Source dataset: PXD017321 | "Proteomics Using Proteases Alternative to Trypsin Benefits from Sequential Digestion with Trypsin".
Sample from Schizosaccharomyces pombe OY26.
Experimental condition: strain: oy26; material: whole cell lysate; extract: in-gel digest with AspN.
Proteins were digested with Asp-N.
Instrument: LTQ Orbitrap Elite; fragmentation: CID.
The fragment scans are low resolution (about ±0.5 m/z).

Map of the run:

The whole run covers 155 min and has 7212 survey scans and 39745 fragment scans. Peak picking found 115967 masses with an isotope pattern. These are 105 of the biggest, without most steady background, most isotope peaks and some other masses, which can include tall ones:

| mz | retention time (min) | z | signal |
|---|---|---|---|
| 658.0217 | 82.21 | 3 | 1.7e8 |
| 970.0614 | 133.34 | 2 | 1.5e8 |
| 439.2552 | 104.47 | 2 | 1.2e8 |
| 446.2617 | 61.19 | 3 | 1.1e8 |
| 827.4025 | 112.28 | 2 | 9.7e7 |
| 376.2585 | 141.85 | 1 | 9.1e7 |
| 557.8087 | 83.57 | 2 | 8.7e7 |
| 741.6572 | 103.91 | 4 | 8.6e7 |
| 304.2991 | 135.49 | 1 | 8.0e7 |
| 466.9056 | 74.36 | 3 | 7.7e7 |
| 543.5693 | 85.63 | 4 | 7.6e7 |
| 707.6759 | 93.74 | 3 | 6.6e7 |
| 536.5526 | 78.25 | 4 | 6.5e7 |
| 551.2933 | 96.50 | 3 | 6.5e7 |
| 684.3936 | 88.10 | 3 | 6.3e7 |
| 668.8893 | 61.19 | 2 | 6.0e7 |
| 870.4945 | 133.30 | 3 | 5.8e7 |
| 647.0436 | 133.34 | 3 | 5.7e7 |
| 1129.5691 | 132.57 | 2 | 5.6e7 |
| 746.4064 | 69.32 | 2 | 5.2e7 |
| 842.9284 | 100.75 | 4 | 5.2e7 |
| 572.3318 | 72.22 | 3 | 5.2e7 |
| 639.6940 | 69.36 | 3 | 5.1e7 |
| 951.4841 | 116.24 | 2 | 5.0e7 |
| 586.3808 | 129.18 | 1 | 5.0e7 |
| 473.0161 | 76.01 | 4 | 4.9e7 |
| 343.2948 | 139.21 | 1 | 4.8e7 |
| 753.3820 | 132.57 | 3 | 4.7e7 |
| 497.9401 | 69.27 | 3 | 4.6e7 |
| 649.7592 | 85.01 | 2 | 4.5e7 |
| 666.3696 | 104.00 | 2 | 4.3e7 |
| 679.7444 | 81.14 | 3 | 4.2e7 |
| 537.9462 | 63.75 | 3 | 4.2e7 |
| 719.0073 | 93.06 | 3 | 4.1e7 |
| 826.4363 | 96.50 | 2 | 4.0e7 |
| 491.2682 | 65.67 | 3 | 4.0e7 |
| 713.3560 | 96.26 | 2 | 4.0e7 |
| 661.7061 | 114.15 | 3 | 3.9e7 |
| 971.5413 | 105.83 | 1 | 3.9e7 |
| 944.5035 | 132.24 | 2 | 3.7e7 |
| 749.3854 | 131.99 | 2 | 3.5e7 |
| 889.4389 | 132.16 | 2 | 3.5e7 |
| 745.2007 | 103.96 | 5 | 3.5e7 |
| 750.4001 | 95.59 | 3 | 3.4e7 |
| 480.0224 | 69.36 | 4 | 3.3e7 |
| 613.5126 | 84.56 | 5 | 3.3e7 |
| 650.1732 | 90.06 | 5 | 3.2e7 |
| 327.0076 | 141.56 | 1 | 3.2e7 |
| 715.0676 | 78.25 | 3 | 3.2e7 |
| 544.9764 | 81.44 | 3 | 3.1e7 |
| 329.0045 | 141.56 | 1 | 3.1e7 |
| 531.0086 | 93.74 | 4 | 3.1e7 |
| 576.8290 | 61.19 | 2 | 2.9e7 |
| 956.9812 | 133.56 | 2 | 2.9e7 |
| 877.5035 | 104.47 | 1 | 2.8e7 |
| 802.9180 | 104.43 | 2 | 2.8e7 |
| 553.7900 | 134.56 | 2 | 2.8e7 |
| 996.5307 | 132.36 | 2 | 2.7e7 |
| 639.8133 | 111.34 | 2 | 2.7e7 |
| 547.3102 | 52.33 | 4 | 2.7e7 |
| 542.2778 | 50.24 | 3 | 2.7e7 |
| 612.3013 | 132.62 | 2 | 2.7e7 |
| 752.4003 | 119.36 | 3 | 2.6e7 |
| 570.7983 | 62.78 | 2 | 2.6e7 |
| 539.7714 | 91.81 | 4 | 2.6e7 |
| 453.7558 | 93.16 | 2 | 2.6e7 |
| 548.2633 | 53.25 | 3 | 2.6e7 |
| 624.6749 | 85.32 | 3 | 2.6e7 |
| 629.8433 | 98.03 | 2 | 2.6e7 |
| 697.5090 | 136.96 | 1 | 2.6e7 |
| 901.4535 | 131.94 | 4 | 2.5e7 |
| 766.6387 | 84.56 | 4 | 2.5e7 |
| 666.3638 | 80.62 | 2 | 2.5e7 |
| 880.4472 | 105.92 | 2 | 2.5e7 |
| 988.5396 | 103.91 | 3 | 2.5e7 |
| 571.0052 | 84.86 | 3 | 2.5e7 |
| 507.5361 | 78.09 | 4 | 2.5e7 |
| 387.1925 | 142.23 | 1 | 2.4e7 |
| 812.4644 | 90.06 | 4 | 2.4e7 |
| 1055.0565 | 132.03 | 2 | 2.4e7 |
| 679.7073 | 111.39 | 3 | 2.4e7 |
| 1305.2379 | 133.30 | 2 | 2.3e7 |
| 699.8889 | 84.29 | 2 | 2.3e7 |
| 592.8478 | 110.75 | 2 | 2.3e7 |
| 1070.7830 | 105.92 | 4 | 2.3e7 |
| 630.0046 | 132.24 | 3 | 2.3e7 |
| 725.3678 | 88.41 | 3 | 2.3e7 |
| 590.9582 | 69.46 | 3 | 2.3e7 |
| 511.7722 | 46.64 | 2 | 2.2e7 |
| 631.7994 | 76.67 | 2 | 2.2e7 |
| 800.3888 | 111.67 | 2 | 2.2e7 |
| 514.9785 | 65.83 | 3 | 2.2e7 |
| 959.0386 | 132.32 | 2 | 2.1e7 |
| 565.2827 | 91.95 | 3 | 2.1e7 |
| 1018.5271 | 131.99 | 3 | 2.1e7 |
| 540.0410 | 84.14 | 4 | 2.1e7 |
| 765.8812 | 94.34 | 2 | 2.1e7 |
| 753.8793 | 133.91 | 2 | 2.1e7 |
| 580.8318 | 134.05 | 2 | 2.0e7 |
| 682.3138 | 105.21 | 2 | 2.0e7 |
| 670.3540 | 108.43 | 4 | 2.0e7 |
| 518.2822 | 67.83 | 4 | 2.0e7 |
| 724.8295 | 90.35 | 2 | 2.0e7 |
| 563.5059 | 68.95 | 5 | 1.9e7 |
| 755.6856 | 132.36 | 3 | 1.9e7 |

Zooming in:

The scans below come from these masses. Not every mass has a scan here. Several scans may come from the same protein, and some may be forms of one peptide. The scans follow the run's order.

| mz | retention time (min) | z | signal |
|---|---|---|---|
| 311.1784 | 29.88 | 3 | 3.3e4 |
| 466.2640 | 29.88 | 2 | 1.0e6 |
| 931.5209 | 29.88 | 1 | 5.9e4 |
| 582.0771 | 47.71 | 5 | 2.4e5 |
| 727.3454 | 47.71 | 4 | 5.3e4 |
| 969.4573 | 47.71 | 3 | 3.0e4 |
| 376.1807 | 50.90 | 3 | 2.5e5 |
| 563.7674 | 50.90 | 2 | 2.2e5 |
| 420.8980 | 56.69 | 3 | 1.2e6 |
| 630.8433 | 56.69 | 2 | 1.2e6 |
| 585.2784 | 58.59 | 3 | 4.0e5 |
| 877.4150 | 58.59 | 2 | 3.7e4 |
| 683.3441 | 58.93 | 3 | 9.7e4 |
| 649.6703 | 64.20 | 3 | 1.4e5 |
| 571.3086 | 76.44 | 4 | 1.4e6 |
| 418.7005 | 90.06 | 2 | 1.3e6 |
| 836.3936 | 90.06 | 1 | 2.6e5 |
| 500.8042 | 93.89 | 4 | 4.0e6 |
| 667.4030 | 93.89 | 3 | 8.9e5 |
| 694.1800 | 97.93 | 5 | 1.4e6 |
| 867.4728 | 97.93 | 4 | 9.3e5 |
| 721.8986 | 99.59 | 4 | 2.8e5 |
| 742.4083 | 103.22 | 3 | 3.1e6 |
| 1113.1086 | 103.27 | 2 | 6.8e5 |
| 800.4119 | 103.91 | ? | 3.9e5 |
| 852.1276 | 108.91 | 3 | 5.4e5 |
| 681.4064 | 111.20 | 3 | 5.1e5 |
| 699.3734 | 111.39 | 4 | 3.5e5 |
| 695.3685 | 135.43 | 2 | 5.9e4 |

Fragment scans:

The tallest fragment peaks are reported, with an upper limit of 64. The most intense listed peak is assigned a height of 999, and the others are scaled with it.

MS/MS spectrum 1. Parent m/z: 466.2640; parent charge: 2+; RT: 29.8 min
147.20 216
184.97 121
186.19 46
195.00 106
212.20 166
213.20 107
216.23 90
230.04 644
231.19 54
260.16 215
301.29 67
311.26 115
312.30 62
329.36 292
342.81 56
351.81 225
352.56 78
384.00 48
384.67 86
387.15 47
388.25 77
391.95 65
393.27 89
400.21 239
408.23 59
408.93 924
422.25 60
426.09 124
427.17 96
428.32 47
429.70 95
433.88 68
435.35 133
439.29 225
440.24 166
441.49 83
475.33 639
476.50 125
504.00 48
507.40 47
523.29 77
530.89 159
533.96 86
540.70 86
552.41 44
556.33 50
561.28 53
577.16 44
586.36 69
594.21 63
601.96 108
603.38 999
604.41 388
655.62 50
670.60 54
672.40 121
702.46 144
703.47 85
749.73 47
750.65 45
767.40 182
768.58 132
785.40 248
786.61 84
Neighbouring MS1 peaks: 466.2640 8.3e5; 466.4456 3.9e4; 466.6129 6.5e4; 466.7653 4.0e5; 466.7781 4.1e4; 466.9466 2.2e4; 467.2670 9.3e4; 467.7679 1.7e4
Peptide call: DNVKSKIQ
Reliability: 0.99
Source protein: Ubiquitin-ribosomal protein eS31A fusion protein (ubi3, P0C016) (or a close relative)
Matched peaks: 147.20 is y1; 260.16 is y2; 388.25 is y3; 475.33 is y4; 603.38 is y5; 702.46 is y6; 351.81 is y6++; 408.93 is y7++; 230.04 is b2; 672.40 is b6; 785.40 is b7; 586.36 is y5-NH3; 439.29 is b4-H2O; 767.40 is b7-H2O; 301.29 is a3; 476.50 is y4 isotope; 604.41 is y5 isotope; 703.47 is y6 isotope

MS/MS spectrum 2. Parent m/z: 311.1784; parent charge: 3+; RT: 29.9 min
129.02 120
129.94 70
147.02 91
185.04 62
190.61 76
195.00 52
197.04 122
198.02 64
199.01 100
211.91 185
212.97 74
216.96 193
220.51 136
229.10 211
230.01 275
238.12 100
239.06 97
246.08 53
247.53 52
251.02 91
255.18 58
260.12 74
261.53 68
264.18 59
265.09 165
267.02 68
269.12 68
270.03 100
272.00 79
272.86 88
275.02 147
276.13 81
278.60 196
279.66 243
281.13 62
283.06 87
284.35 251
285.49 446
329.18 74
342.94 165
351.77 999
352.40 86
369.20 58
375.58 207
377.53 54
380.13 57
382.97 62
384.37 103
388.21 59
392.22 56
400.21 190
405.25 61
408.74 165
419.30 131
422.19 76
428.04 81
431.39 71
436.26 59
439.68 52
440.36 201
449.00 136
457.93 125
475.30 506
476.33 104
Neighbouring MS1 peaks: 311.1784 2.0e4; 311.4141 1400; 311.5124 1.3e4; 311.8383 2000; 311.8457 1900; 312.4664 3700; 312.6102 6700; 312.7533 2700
Same neutral mass as scan 1, at another charge and at about the same time. Recurring here: scan 1's b2, y1, y2, y3, y4, y6++ and y7++.
Peptide call: DNVKSKIQ
Reliability: 0.99
Source protein: Ubiquitin-ribosomal protein eS31A fusion protein (ubi3, P0C016) (or a close relative)
Matched peaks: 147.02 is y1; 260.12 is y2; 388.21 is y3; 475.30 is y4; 238.12 is y4++; 351.77 is y6++; 408.74 is y7++; 230.01 is b2; 329.18 is b3; 476.33 is y4 isotope

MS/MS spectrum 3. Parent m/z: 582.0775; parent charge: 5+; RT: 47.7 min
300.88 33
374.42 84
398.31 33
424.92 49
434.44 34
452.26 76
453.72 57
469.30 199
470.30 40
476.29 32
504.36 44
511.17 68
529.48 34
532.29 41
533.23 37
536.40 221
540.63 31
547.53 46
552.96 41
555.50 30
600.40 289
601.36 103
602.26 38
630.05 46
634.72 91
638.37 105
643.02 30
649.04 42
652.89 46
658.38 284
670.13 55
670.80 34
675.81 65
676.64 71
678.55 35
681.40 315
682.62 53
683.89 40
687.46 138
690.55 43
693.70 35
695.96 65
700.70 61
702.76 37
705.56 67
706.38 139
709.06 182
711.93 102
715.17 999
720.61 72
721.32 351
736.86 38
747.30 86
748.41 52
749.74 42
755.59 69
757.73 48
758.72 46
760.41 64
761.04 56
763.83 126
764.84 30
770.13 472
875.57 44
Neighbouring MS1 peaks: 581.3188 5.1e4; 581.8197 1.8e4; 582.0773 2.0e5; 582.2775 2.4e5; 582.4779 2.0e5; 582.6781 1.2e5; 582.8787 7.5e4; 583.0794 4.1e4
Peptide call: DDGSVKRLRREC(+57.02)PNC(+57.02)GASTFMANHK
Reliability: 0.90
Source protein: Ubiquitin-ribosomal protein eS31A fusion protein (ubi3, P0C016) (or a close relative)
Matched peaks: 398.31 is y3; 469.30 is y4; 600.40 is y5; 747.30 is y6; 374.42 is y6++; 634.72 is b16+++; 658.38 is b17+++; 770.13 is b20+++; 709.06 is y13-H2O++; 470.30 is y4 isotope; 601.36 is y5 isotope; 748.41 is y6 isotope

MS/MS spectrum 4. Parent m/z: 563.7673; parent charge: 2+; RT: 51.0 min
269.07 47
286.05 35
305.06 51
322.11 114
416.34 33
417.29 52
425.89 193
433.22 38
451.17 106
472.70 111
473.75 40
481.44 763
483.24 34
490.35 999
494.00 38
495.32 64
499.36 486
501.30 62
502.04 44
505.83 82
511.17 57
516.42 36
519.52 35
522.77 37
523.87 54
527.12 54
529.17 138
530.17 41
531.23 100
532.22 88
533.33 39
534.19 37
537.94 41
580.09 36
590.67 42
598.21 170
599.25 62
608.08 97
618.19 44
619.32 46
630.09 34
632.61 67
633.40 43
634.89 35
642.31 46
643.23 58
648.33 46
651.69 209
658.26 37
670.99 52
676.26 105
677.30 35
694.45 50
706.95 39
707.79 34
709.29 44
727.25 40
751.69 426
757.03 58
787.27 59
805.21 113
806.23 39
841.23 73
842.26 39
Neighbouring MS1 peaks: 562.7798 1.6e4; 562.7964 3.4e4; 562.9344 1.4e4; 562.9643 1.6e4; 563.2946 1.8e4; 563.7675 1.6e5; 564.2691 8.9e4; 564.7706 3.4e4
Peptide call: ERNEFERF
Reliability: 0.99
Source protein: Phosphomannomutase (pmm1, Q9UTJ2)
Matched peaks: 322.11 is y2; 451.17 is y3; 598.21 is y4; 727.25 is y5; 841.23 is y6; 499.36 is y7++; 286.05 is b2; 529.17 is b4; 676.26 is b5; 805.21 is b6; 481.44 is b7++; 305.06 is y2-NH3; 709.29 is y5-H2O; 490.35 is y7-H2O++; 269.07 is b2-NH3; 511.17 is b4-H2O; 658.26 is b5-H2O; 787.27 is b6-H2O; 530.17 is b4 isotope; 599.25 is y4 isotope; 677.30 is b5 isotope; 806.23 is b6 isotope; 842.26 is y6 isotope

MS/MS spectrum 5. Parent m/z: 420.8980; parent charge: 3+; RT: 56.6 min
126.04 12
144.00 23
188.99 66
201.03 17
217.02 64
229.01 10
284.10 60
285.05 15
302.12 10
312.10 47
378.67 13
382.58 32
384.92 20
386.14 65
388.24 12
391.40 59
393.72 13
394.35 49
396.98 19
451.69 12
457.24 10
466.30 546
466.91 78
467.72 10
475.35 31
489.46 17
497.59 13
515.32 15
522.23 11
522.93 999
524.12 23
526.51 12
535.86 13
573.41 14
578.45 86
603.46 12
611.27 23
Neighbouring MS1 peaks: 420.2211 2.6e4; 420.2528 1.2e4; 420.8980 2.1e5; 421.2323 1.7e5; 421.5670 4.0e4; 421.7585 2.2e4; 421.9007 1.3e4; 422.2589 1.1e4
Peptide call: DTIDNVKSKIQ
Reliability: 0.99
Source protein: Ubiquitin-ribosomal protein eS31A fusion protein (ubi3, P0C016) (or a close relative)
Matched peaks: 475.35 is y4; 466.30 is y8++; 522.93 is y9++; 217.02 is b2; 312.10 is b3-H2O; 188.99 is a2

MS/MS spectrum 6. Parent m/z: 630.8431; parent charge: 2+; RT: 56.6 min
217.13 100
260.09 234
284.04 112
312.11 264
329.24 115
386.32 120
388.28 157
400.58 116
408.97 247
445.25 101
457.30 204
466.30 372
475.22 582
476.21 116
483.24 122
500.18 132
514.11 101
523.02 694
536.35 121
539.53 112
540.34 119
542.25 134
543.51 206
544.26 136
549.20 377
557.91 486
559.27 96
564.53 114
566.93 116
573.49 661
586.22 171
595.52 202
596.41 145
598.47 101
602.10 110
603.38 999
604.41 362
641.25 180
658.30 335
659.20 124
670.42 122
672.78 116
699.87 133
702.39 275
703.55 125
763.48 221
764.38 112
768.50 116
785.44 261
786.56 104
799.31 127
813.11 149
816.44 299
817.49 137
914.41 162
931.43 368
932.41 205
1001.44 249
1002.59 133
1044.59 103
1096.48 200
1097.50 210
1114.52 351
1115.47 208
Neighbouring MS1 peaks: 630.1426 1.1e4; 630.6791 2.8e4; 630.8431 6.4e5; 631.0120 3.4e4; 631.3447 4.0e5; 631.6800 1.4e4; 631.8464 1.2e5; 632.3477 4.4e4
The same neutral mass as scan 5, at another charge and at about the same time. Shared peaks include scan 5's b2, y4, y8++ and y9++.
Peptide call: DTIDNVKSKIQ
Reliability: 0.99
Source protein: Ubiquitin-ribosomal protein eS31A fusion protein (ubi3, P0C016) (or a close relative)
Matched peaks: 260.09 is y2; 388.28 is y3; 475.22 is y4; 603.38 is y5; 702.39 is y6; 816.44 is y7; 931.43 is y8; 466.30 is y8++; 1044.59 is y9; 523.02 is y9++; 573.49 is y10++; 217.13 is b2; 445.25 is b4; 559.27 is b5; 658.30 is b6; 1001.44 is b9; 1114.52 is b10; 557.91 is b10++; 914.41 is y8-NH3; 312.11 is b3-H2O; 542.25 is b5-NH3; 641.25 is b6-NH3; 1096.48 is b10-H2O; 1097.50 is b10-NH3; 476.21 is y4 isotope; 604.41 is y5 isotope; 659.20 is b6 isotope; 703.55 is y6 isotope; 817.49 is y7 isotope; 932.41 is y8 isotope; 1002.59 is b9 isotope; 1115.47 is b10 isotope

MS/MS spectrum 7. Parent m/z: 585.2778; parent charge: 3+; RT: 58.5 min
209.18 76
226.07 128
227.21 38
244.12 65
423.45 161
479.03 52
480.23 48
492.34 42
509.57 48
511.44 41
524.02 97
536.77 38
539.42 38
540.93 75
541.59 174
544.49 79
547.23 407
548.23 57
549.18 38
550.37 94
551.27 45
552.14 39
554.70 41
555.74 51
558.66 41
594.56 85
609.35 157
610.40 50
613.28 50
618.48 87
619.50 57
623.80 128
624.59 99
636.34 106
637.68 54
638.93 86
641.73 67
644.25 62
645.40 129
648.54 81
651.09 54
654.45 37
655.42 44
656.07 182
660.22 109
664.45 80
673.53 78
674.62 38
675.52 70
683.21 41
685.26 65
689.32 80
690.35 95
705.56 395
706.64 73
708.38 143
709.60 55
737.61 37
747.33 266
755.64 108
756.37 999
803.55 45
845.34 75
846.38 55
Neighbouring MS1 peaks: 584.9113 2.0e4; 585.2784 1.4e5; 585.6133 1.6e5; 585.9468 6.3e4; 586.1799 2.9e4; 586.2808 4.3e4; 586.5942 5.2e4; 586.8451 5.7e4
Peptide call: DKTYC(+57.02)LQHVEKEGF
Reliability: 0.99
Source protein: Phosphomannomutase (pmm1, Q9UTJ2)
Matched peaks: 609.35 is y5; 708.38 is y6; 845.34 is y7; 423.45 is y7++; 623.80 is y10++; 705.56 is y11++; 547.23 is y13+++; 244.12 is b2; 524.02 is b8++; 690.35 is y6-H2O; 226.07 is b2-H2O; 610.40 is y5 isotope

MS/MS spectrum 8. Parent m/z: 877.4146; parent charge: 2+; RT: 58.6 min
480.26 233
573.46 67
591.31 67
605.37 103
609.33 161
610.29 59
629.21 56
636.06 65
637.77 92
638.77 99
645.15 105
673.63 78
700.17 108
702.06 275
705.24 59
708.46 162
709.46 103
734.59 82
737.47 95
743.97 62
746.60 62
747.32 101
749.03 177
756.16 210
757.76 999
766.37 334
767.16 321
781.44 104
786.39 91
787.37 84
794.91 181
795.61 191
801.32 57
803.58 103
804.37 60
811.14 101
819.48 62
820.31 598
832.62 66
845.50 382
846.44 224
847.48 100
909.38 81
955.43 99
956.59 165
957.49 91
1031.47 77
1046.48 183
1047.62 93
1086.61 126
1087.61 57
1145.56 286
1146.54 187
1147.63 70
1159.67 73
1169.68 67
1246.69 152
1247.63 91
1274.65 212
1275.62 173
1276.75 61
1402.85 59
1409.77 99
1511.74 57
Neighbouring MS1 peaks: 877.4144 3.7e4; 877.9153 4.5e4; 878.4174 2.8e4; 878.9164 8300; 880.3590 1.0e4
The same neutral mass as scan 7, in a different charge state and at about the same time. The peaks in common include scan 7's y5, y6 and y7.
Peptide call: DKTYC(+57.02)LQHVEKEGF
Reliability: 0.99
Source protein: Phosphomannomutase (pmm1, Q9UTJ2)
Matched peaks: 480.26 is y4; 609.33 is y5; 708.46 is y6; 845.50 is y7; 1086.61 is y9; 1246.69 is y10; 1409.77 is y11; 756.16 is y12++; 820.31 is y13++; 781.44 is b6; 909.38 is b7; 1046.48 is b8; 1145.56 is b9; 573.46 is b9++; 1274.65 is b10; 1402.85 is b11; 702.06 is b11++; 766.37 is b12++; 794.91 is b13++; 591.31 is y5-H2O; 811.14 is y13-H2O++; 610.29 is y5 isotope; 846.44 is y7 isotope; 1047.62 is b8 isotope; 1087.61 is y9 isotope; 1146.54 is b9 isotope; 1247.63 is y10 isotope; 1275.62 is b10 isotope

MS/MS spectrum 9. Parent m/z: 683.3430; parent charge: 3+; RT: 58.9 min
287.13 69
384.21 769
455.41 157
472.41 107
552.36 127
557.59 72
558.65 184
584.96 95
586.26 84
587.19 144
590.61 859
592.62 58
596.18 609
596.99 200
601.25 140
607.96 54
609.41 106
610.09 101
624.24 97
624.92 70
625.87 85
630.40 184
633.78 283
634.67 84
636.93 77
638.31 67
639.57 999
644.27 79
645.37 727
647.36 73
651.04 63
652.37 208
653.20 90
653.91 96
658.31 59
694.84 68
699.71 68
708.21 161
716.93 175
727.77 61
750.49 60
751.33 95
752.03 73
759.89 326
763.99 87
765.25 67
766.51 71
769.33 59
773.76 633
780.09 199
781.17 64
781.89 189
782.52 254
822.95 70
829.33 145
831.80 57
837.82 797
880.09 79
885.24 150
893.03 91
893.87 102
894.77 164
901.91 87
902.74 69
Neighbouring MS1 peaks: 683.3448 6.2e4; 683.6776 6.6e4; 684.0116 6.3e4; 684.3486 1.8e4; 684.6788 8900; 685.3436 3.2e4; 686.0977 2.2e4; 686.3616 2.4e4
Peptide call: DRLYC(+57.02)GRC(+57.02)HLTLKLEN
Reliability: 0.45
Source protein: Ubiquitin-ribosomal protein eS31A fusion protein (ubi3, P0C016), if the peptide is right
Matched peaks: 751.33 is y12++; 645.37 is y15+++; 765.25 is b6; 610.09 is b9++; 716.93 is b11++; 773.76 is b12++; 837.82 is b13++; 893.87 is b14++; 639.57 is b15+++

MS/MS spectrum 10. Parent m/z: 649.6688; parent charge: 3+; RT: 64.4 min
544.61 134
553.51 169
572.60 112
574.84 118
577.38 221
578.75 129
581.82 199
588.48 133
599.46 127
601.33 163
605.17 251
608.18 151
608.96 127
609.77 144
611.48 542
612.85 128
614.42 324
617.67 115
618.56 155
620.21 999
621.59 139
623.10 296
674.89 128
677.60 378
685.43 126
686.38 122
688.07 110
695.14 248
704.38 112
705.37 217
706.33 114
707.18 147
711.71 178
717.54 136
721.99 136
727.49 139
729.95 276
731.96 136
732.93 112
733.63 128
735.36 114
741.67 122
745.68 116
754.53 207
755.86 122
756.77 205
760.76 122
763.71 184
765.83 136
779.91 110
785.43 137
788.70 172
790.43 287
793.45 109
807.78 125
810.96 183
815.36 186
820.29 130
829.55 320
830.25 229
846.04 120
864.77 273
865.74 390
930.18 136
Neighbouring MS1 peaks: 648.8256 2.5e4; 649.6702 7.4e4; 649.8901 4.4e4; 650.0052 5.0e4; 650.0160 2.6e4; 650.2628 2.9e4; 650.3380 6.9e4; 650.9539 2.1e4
Peptide call: unassigned

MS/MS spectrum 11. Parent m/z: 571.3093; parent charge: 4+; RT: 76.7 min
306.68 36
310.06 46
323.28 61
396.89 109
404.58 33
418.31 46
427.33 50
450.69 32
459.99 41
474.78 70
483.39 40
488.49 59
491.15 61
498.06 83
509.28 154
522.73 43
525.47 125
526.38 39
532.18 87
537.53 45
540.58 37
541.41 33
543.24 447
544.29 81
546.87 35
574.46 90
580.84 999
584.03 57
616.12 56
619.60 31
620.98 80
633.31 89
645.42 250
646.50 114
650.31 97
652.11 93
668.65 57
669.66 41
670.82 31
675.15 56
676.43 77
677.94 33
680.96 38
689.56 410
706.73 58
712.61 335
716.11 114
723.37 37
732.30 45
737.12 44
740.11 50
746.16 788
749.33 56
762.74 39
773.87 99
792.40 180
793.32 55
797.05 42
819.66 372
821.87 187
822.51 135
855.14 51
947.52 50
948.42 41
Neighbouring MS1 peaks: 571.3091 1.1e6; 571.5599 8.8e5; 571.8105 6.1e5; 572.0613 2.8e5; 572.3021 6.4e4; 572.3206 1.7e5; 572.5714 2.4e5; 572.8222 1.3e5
Peptide call: DKEGIPPDQQRLIFAGKQLE
Reliability: 0.99
Source protein: Ubiquitin-ribosomal protein eS31A fusion protein (ubi3, P0C016) (or a close relative)
Matched peaks: 574.46 is y5; 645.42 is y6; 792.40 is y7; 396.89 is y7++; 652.11 is y11++; 716.11 is y12++; 773.87 is y13++; 821.87 is y14++; 580.84 is y15+++; 543.24 is b5; 633.31 is b11++; 689.56 is b12++; 746.16 is b13++; 819.66 is b14++; 855.14 is b15++; 712.61 is b19+++; 544.29 is b5 isotope; 646.50 is y6 isotope; 793.32 is y7 isotope

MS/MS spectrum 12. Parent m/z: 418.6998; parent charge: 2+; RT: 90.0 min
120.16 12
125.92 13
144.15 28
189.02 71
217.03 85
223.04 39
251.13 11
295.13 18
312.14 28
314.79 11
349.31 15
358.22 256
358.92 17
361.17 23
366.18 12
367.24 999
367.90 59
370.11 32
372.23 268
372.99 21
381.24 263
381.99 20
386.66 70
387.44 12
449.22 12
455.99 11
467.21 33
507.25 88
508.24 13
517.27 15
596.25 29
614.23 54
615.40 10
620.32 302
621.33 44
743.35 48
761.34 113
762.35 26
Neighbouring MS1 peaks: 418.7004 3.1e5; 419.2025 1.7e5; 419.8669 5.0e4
Peptide call: DTIHFFG
Reliability: 0.99
Source protein: Phosphomannomutase (pmm1, Q9UTJ2)
Matched peaks: 223.04 is y2; 370.11 is y3; 507.25 is y4; 620.32 is y5; 361.17 is y6++; 217.03 is b2; 467.21 is b4; 614.23 is b5; 761.34 is b6; 381.24 is b6++; 312.14 is b3-H2O; 449.22 is b4-H2O; 596.25 is b5-H2O; 743.35 is b6-H2O; 372.23 is b6-H2O++; 189.02 is a2; 508.24 is y4 isotope; 615.40 is b5 isotope; 621.33 is y5 isotope; 762.35 is b6 isotope

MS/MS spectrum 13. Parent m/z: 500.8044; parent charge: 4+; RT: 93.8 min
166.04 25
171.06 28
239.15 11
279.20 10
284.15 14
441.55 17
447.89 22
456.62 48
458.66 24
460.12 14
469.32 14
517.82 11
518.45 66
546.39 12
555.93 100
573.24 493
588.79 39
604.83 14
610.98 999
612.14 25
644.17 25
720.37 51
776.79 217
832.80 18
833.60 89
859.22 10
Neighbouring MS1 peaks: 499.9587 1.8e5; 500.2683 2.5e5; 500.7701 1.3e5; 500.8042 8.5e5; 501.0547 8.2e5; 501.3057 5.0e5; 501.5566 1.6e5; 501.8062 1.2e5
Peptide call: AVIPIEERKFPKTLVLF
Reliability: 0.99
Source protein: Phosphomannomutase (pmm1, Q9UTJ2)
Matched peaks: 166.04 is y1; 720.37 is y6; 573.24 is y14+++; 610.98 is y15+++; 171.06 is b2; 284.15 is b3

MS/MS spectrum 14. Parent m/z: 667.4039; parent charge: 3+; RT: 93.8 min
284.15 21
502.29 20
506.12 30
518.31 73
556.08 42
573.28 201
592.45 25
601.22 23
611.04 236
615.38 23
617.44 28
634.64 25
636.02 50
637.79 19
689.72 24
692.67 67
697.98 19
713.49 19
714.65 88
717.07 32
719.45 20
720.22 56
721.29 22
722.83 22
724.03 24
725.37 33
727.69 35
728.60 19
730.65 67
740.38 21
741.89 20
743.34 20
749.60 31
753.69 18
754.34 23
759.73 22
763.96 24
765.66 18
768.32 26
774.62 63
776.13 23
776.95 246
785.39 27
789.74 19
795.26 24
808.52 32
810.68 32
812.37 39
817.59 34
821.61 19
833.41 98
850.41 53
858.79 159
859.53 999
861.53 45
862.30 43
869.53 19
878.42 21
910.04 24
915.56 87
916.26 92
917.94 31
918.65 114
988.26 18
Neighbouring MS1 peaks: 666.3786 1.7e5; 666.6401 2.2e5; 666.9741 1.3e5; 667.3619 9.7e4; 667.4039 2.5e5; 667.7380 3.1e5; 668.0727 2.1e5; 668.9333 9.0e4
Same neutral mass as scan 13, at another charge and at about the same time. The peaks in common include scan 13's b3, y14+++ and y15+++.
Peptide call: AVIPIEERKFPKTLVLF
Reliability: 0.90
Source protein: Phosphomannomutase (pmm1, Q9UTJ2)
Matched peaks: 817.59 is y7; 810.68 is y13++; 858.79 is y14++; 573.28 is y14+++; 915.56 is y15++; 611.04 is y15+++; 284.15 is b3; 861.53 is b15++

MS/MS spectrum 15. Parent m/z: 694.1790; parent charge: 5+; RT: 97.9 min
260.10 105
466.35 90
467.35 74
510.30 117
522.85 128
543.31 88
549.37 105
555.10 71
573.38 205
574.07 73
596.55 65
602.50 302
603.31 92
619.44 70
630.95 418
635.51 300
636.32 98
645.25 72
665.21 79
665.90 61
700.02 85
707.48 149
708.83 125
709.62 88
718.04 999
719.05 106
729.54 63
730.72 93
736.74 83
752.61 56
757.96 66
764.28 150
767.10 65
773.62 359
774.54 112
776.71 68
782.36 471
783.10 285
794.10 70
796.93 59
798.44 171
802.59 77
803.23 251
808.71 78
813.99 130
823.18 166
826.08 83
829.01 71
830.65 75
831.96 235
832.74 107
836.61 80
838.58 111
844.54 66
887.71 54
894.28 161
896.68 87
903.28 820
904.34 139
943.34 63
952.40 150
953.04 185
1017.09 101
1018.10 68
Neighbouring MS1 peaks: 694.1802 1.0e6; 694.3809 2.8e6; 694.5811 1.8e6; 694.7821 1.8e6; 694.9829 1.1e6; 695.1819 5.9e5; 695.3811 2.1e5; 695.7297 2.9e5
Peptide call: MQIFVKTLTGKTITLEVESSDTIDNVKSKIQ
Reliability: 0.99
Source protein: Ubiquitin-ribosomal protein eS31A fusion protein (ubi3, P0C016) (or a close relative)
Matched peaks: 466.35 is y8++; 573.38 is y10++; 630.95 is y11++; 718.04 is y13++; 831.96 is y15++; 555.10 is y15+++; 896.68 is y16++; 619.44 is b5; 838.58 is b15++; 903.28 is b16++; 602.50 is b16+++; 635.51 is b17+++; 1017.09 is b18++; 736.74 is b20+++; 798.44 is y7-H2O; 729.54 is b6-H2O; 260.10 is y2 or b2; 522.85 is y9++ or b9-H2O++; 782.36 is y14++ or b14++; 953.04 is y17++ or b17++

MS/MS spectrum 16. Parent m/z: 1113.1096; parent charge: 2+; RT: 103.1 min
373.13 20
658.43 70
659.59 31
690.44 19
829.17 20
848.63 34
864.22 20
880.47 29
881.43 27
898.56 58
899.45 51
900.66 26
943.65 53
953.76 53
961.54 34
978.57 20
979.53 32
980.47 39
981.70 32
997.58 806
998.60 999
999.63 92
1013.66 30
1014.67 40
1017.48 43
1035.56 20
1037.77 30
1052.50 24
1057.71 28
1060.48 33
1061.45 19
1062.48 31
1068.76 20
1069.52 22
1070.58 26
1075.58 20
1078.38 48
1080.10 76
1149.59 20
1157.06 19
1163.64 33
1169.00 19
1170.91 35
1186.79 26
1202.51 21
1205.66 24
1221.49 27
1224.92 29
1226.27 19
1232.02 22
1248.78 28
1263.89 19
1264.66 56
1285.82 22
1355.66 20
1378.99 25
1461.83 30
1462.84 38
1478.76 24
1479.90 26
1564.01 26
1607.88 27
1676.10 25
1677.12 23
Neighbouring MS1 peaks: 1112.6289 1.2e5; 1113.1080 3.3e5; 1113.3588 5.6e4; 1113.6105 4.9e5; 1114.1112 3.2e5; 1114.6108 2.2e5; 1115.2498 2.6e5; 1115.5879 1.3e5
Peptide call: MQIFVKTLTGKTITLEVESS
Reliability: 0.90
Source protein: Ubiquitin-ribosomal protein eS31A fusion protein (ubi3, P0C016) (or a close relative)
Matched peaks: 978.57 is y9; 1163.64 is y11; 1264.66 is y12; 1478.76 is y14; 373.13 is b3; 961.54 is b8; 1062.48 is b9; 1461.83 is b13; 1676.10 is b15; 1479.90 is y14 isotope; 1677.12 is b15 isotope

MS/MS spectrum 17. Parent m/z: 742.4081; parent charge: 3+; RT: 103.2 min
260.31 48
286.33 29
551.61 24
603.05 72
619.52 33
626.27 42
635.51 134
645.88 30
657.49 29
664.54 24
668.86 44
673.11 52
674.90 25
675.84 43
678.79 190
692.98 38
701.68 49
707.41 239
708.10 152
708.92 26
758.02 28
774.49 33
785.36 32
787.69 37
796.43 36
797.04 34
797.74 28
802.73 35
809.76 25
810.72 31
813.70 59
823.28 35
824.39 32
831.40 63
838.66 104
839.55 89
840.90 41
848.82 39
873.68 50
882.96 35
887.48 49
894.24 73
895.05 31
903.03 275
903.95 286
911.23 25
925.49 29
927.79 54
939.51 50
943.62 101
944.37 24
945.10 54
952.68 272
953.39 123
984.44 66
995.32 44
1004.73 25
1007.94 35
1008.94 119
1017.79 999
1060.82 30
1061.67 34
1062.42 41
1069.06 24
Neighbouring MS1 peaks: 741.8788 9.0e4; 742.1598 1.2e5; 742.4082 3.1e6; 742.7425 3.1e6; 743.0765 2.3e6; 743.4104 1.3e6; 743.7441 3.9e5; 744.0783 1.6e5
Compared with scan 15, this peptide measures about 1241.66 Da lighter. Recurring here: scan 15's b15++, b16++ and b17+++.
Peptide call: MQIFVKTLTGKTITLEVESS
Reliability: 0.90
Source protein: Ubiquitin-ribosomal protein eS31A fusion protein (ubi3, P0C016) (or a close relative)
Matched peaks: 674.90 is b12++; 838.66 is b15++; 903.03 is b16++; 952.68 is b17++; 635.51 is b17+++; 678.79 is b18+++; 707.41 is b19+++; 943.62 is b8-H2O or b17-H2O++

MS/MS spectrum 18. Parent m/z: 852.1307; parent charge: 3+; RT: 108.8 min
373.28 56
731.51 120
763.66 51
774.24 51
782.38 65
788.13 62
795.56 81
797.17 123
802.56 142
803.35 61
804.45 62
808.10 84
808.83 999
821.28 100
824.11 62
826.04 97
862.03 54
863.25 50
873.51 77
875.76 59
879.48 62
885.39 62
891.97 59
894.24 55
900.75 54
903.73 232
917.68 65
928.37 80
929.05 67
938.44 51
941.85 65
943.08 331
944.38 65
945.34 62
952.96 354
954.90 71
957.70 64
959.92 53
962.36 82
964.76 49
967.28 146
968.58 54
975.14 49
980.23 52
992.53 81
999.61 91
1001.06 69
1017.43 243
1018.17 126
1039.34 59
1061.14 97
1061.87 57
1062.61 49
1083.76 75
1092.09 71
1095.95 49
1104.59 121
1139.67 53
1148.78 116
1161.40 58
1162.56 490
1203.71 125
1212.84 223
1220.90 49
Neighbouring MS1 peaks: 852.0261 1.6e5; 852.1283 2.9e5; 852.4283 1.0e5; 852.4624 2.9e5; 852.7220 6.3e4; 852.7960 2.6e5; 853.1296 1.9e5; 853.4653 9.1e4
Peptide call: MQIFVKTLTGKTITLEVESSDTI
Reliability: 0.99
Source protein: Ubiquitin-ribosomal protein eS31A fusion protein (ubi3, P0C016) (or a close relative)
Matched peaks: 879.48 is y8; 992.53 is y9; 797.17 is y15++; 968.58 is y18++; 1018.17 is y19++; 373.28 is b3; 1062.61 is b9; 731.51 is b13++; 952.96 is b17++; 1017.43 is b18++; 1104.59 is b20++; 808.83 is y22+++ or b22+++

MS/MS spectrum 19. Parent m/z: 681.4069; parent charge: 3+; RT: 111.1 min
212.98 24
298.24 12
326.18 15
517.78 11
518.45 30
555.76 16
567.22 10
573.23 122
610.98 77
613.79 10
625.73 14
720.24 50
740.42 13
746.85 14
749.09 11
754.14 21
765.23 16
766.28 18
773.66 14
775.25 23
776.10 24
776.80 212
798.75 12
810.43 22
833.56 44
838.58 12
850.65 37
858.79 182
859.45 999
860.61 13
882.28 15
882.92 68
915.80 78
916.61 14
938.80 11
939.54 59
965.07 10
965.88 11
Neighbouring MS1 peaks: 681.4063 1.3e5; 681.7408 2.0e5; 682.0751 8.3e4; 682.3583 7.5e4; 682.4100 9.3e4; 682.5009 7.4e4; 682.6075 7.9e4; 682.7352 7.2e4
Against scan 14, this peptide measures about 42.01 Da heavier. Recurring here: that scan's y13++, y14+++, y15++ and y15+++. Shifted by that mass, divided by the ion's charge: that scan's b15++ to 882.92.
Peptide call: (+42.01)-AVIPIEERKFPKTLVLF
Reliability: 0.99
Source protein: Phosphomannomutase (pmm1, Q9UTJ2)
Matched peaks: 720.24 is y6; 754.14 is y12++; 810.43 is y13++; 859.45 is y14++; 573.23 is y14+++; 915.80 is y15++; 610.98 is y15+++; 212.98 is b2; 776.80 is b13++; 882.92 is b15++; 939.54 is b16++

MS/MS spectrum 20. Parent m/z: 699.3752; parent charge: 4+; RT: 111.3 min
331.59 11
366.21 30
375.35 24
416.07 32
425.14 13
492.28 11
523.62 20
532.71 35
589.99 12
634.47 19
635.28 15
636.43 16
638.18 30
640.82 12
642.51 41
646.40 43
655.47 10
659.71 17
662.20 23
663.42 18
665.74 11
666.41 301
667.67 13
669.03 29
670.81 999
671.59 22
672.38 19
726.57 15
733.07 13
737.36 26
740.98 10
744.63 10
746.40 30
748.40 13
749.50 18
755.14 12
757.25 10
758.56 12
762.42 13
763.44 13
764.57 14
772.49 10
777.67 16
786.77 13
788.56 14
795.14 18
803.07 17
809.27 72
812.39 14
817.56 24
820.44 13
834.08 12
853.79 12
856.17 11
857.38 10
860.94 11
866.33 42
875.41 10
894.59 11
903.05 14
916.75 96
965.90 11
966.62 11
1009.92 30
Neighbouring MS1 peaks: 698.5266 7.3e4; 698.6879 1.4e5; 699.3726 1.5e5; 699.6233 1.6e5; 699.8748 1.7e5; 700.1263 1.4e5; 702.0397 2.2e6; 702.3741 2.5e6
Peptide call: DPRTIGHSVTNPDDTIAELKKIFNI
Reliability: 0.90
Source protein: Phosphomannomutase (pmm1, Q9UTJ2)
Matched peaks: 809.27 is y14++; 866.33 is y15++; 916.75 is y16++; 1009.92 is y18++; 532.71 is b10++; 638.18 is b12++; 375.35 is y3-H2O

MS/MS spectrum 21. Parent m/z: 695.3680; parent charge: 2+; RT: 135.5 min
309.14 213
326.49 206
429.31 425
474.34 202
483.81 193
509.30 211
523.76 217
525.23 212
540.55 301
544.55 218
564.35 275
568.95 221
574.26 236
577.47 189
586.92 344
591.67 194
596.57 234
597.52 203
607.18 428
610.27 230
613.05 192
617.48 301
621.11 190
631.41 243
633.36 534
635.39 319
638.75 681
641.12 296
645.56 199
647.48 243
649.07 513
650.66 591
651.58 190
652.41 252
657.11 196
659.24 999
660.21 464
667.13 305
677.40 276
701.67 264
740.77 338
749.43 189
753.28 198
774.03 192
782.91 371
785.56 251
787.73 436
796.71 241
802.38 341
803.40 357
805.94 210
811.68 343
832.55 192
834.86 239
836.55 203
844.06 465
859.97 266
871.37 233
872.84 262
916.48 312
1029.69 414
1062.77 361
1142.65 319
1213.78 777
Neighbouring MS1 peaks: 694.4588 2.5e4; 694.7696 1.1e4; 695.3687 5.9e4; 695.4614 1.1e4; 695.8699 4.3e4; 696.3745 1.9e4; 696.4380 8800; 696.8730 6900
Peptide call: DIVTEMNLLLASA
Reliability: 0.99
Source protein: Suppressor of glycerol defect protein 1 (sgd1, O13971)
Matched peaks: 474.34 is y5; 701.67 is y7; 832.55 is y8; 1062.77 is y10; 429.31 is b4; 803.40 is b7; 916.48 is b8; 1029.69 is b9; 1142.65 is b10; 1213.78 is b11

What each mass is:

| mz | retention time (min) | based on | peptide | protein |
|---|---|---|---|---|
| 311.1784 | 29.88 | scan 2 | DNVKSKIQ | ubi3 (or a close relative) |
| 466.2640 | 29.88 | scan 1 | DNVKSKIQ | ubi3 (or a close relative) |
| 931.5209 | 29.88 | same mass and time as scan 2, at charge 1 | DNVKSKIQ | ubi3 (or a close relative) |
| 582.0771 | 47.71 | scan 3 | DDGSVKRLRREC(+57.02)PNC(+57.02)GASTFMANHK | ubi3 (or a close relative) |
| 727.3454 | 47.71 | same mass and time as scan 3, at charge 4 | DDGSVKRLRREC(+57.02)PNC(+57.02)GASTFMANHK | ubi3 (or a close relative) |
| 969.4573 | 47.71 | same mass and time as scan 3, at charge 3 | DDGSVKRLRREC(+57.02)PNC(+57.02)GASTFMANHK | ubi3 (or a close relative) |
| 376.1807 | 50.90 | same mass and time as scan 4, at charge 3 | ERNEFERF | pmm1 |
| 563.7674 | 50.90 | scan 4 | ERNEFERF | pmm1 |
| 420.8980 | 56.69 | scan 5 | DTIDNVKSKIQ | ubi3 (or a close relative) |
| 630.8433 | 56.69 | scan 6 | DTIDNVKSKIQ | ubi3 (or a close relative) |
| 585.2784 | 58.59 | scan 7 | DKTYC(+57.02)LQHVEKEGF | pmm1 |
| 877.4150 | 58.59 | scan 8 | DKTYC(+57.02)LQHVEKEGF | pmm1 |
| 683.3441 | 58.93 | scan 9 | DRLYC(+57.02)GRC(+57.02)HLTLKLEN (only a guess) | ubi3, if the peptide is right |
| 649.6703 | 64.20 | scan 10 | unknown | - |
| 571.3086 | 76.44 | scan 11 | DKEGIPPDQQRLIFAGKQLE | ubi3 (or a close relative) |
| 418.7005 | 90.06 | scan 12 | DTIHFFG | pmm1 |
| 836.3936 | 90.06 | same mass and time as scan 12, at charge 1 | DTIHFFG | pmm1 |
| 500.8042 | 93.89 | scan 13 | AVIPIEERKFPKTLVLF | pmm1 |
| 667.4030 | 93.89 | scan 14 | AVIPIEERKFPKTLVLF | pmm1 |
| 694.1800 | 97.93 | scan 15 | MQIFVKTLTGKTITLEVESSDTIDNVKSKIQ | ubi3 (or a close relative) |
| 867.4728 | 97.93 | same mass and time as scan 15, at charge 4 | MQIFVKTLTGKTITLEVESSDTIDNVKSKIQ | ubi3 (or a close relative) |
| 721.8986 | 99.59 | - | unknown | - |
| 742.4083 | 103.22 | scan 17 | MQIFVKTLTGKTITLEVESS | ubi3 (or a close relative) |
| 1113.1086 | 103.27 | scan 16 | MQIFVKTLTGKTITLEVESS | ubi3 (or a close relative) |
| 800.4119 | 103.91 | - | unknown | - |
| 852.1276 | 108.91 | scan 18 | MQIFVKTLTGKTITLEVESSDTI | ubi3 (or a close relative) |
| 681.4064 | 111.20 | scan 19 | (+42.01)-AVIPIEERKFPKTLVLF | pmm1 |
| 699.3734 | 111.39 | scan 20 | DPRTIGHSVTNPDDTIAELKKIFNI | pmm1 |
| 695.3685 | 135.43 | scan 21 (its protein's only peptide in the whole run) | DIVTEMNLLLASA | sgd1 (rests on one peptide) |

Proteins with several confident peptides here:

- Scans 1, 2, 3, 5, 6, 11, 15, 16, 17 and 18: 7 peptides of Ubiquitin-ribosomal protein eS31A fusion protein (ubi3, P0C016). These scans cover residues 1-51 and 110-134 of its 150 residues. Each could also come from a close relative. Scan 9 may belong here too.
- Scans 4, 7, 8, 12, 13, 14, 19 and 20: 5 peptides of Phosphomannomutase (pmm1, Q9UTJ2). These scans cover residues 2-18, 150-157, 198-218 and 233-257 of its 257 residues.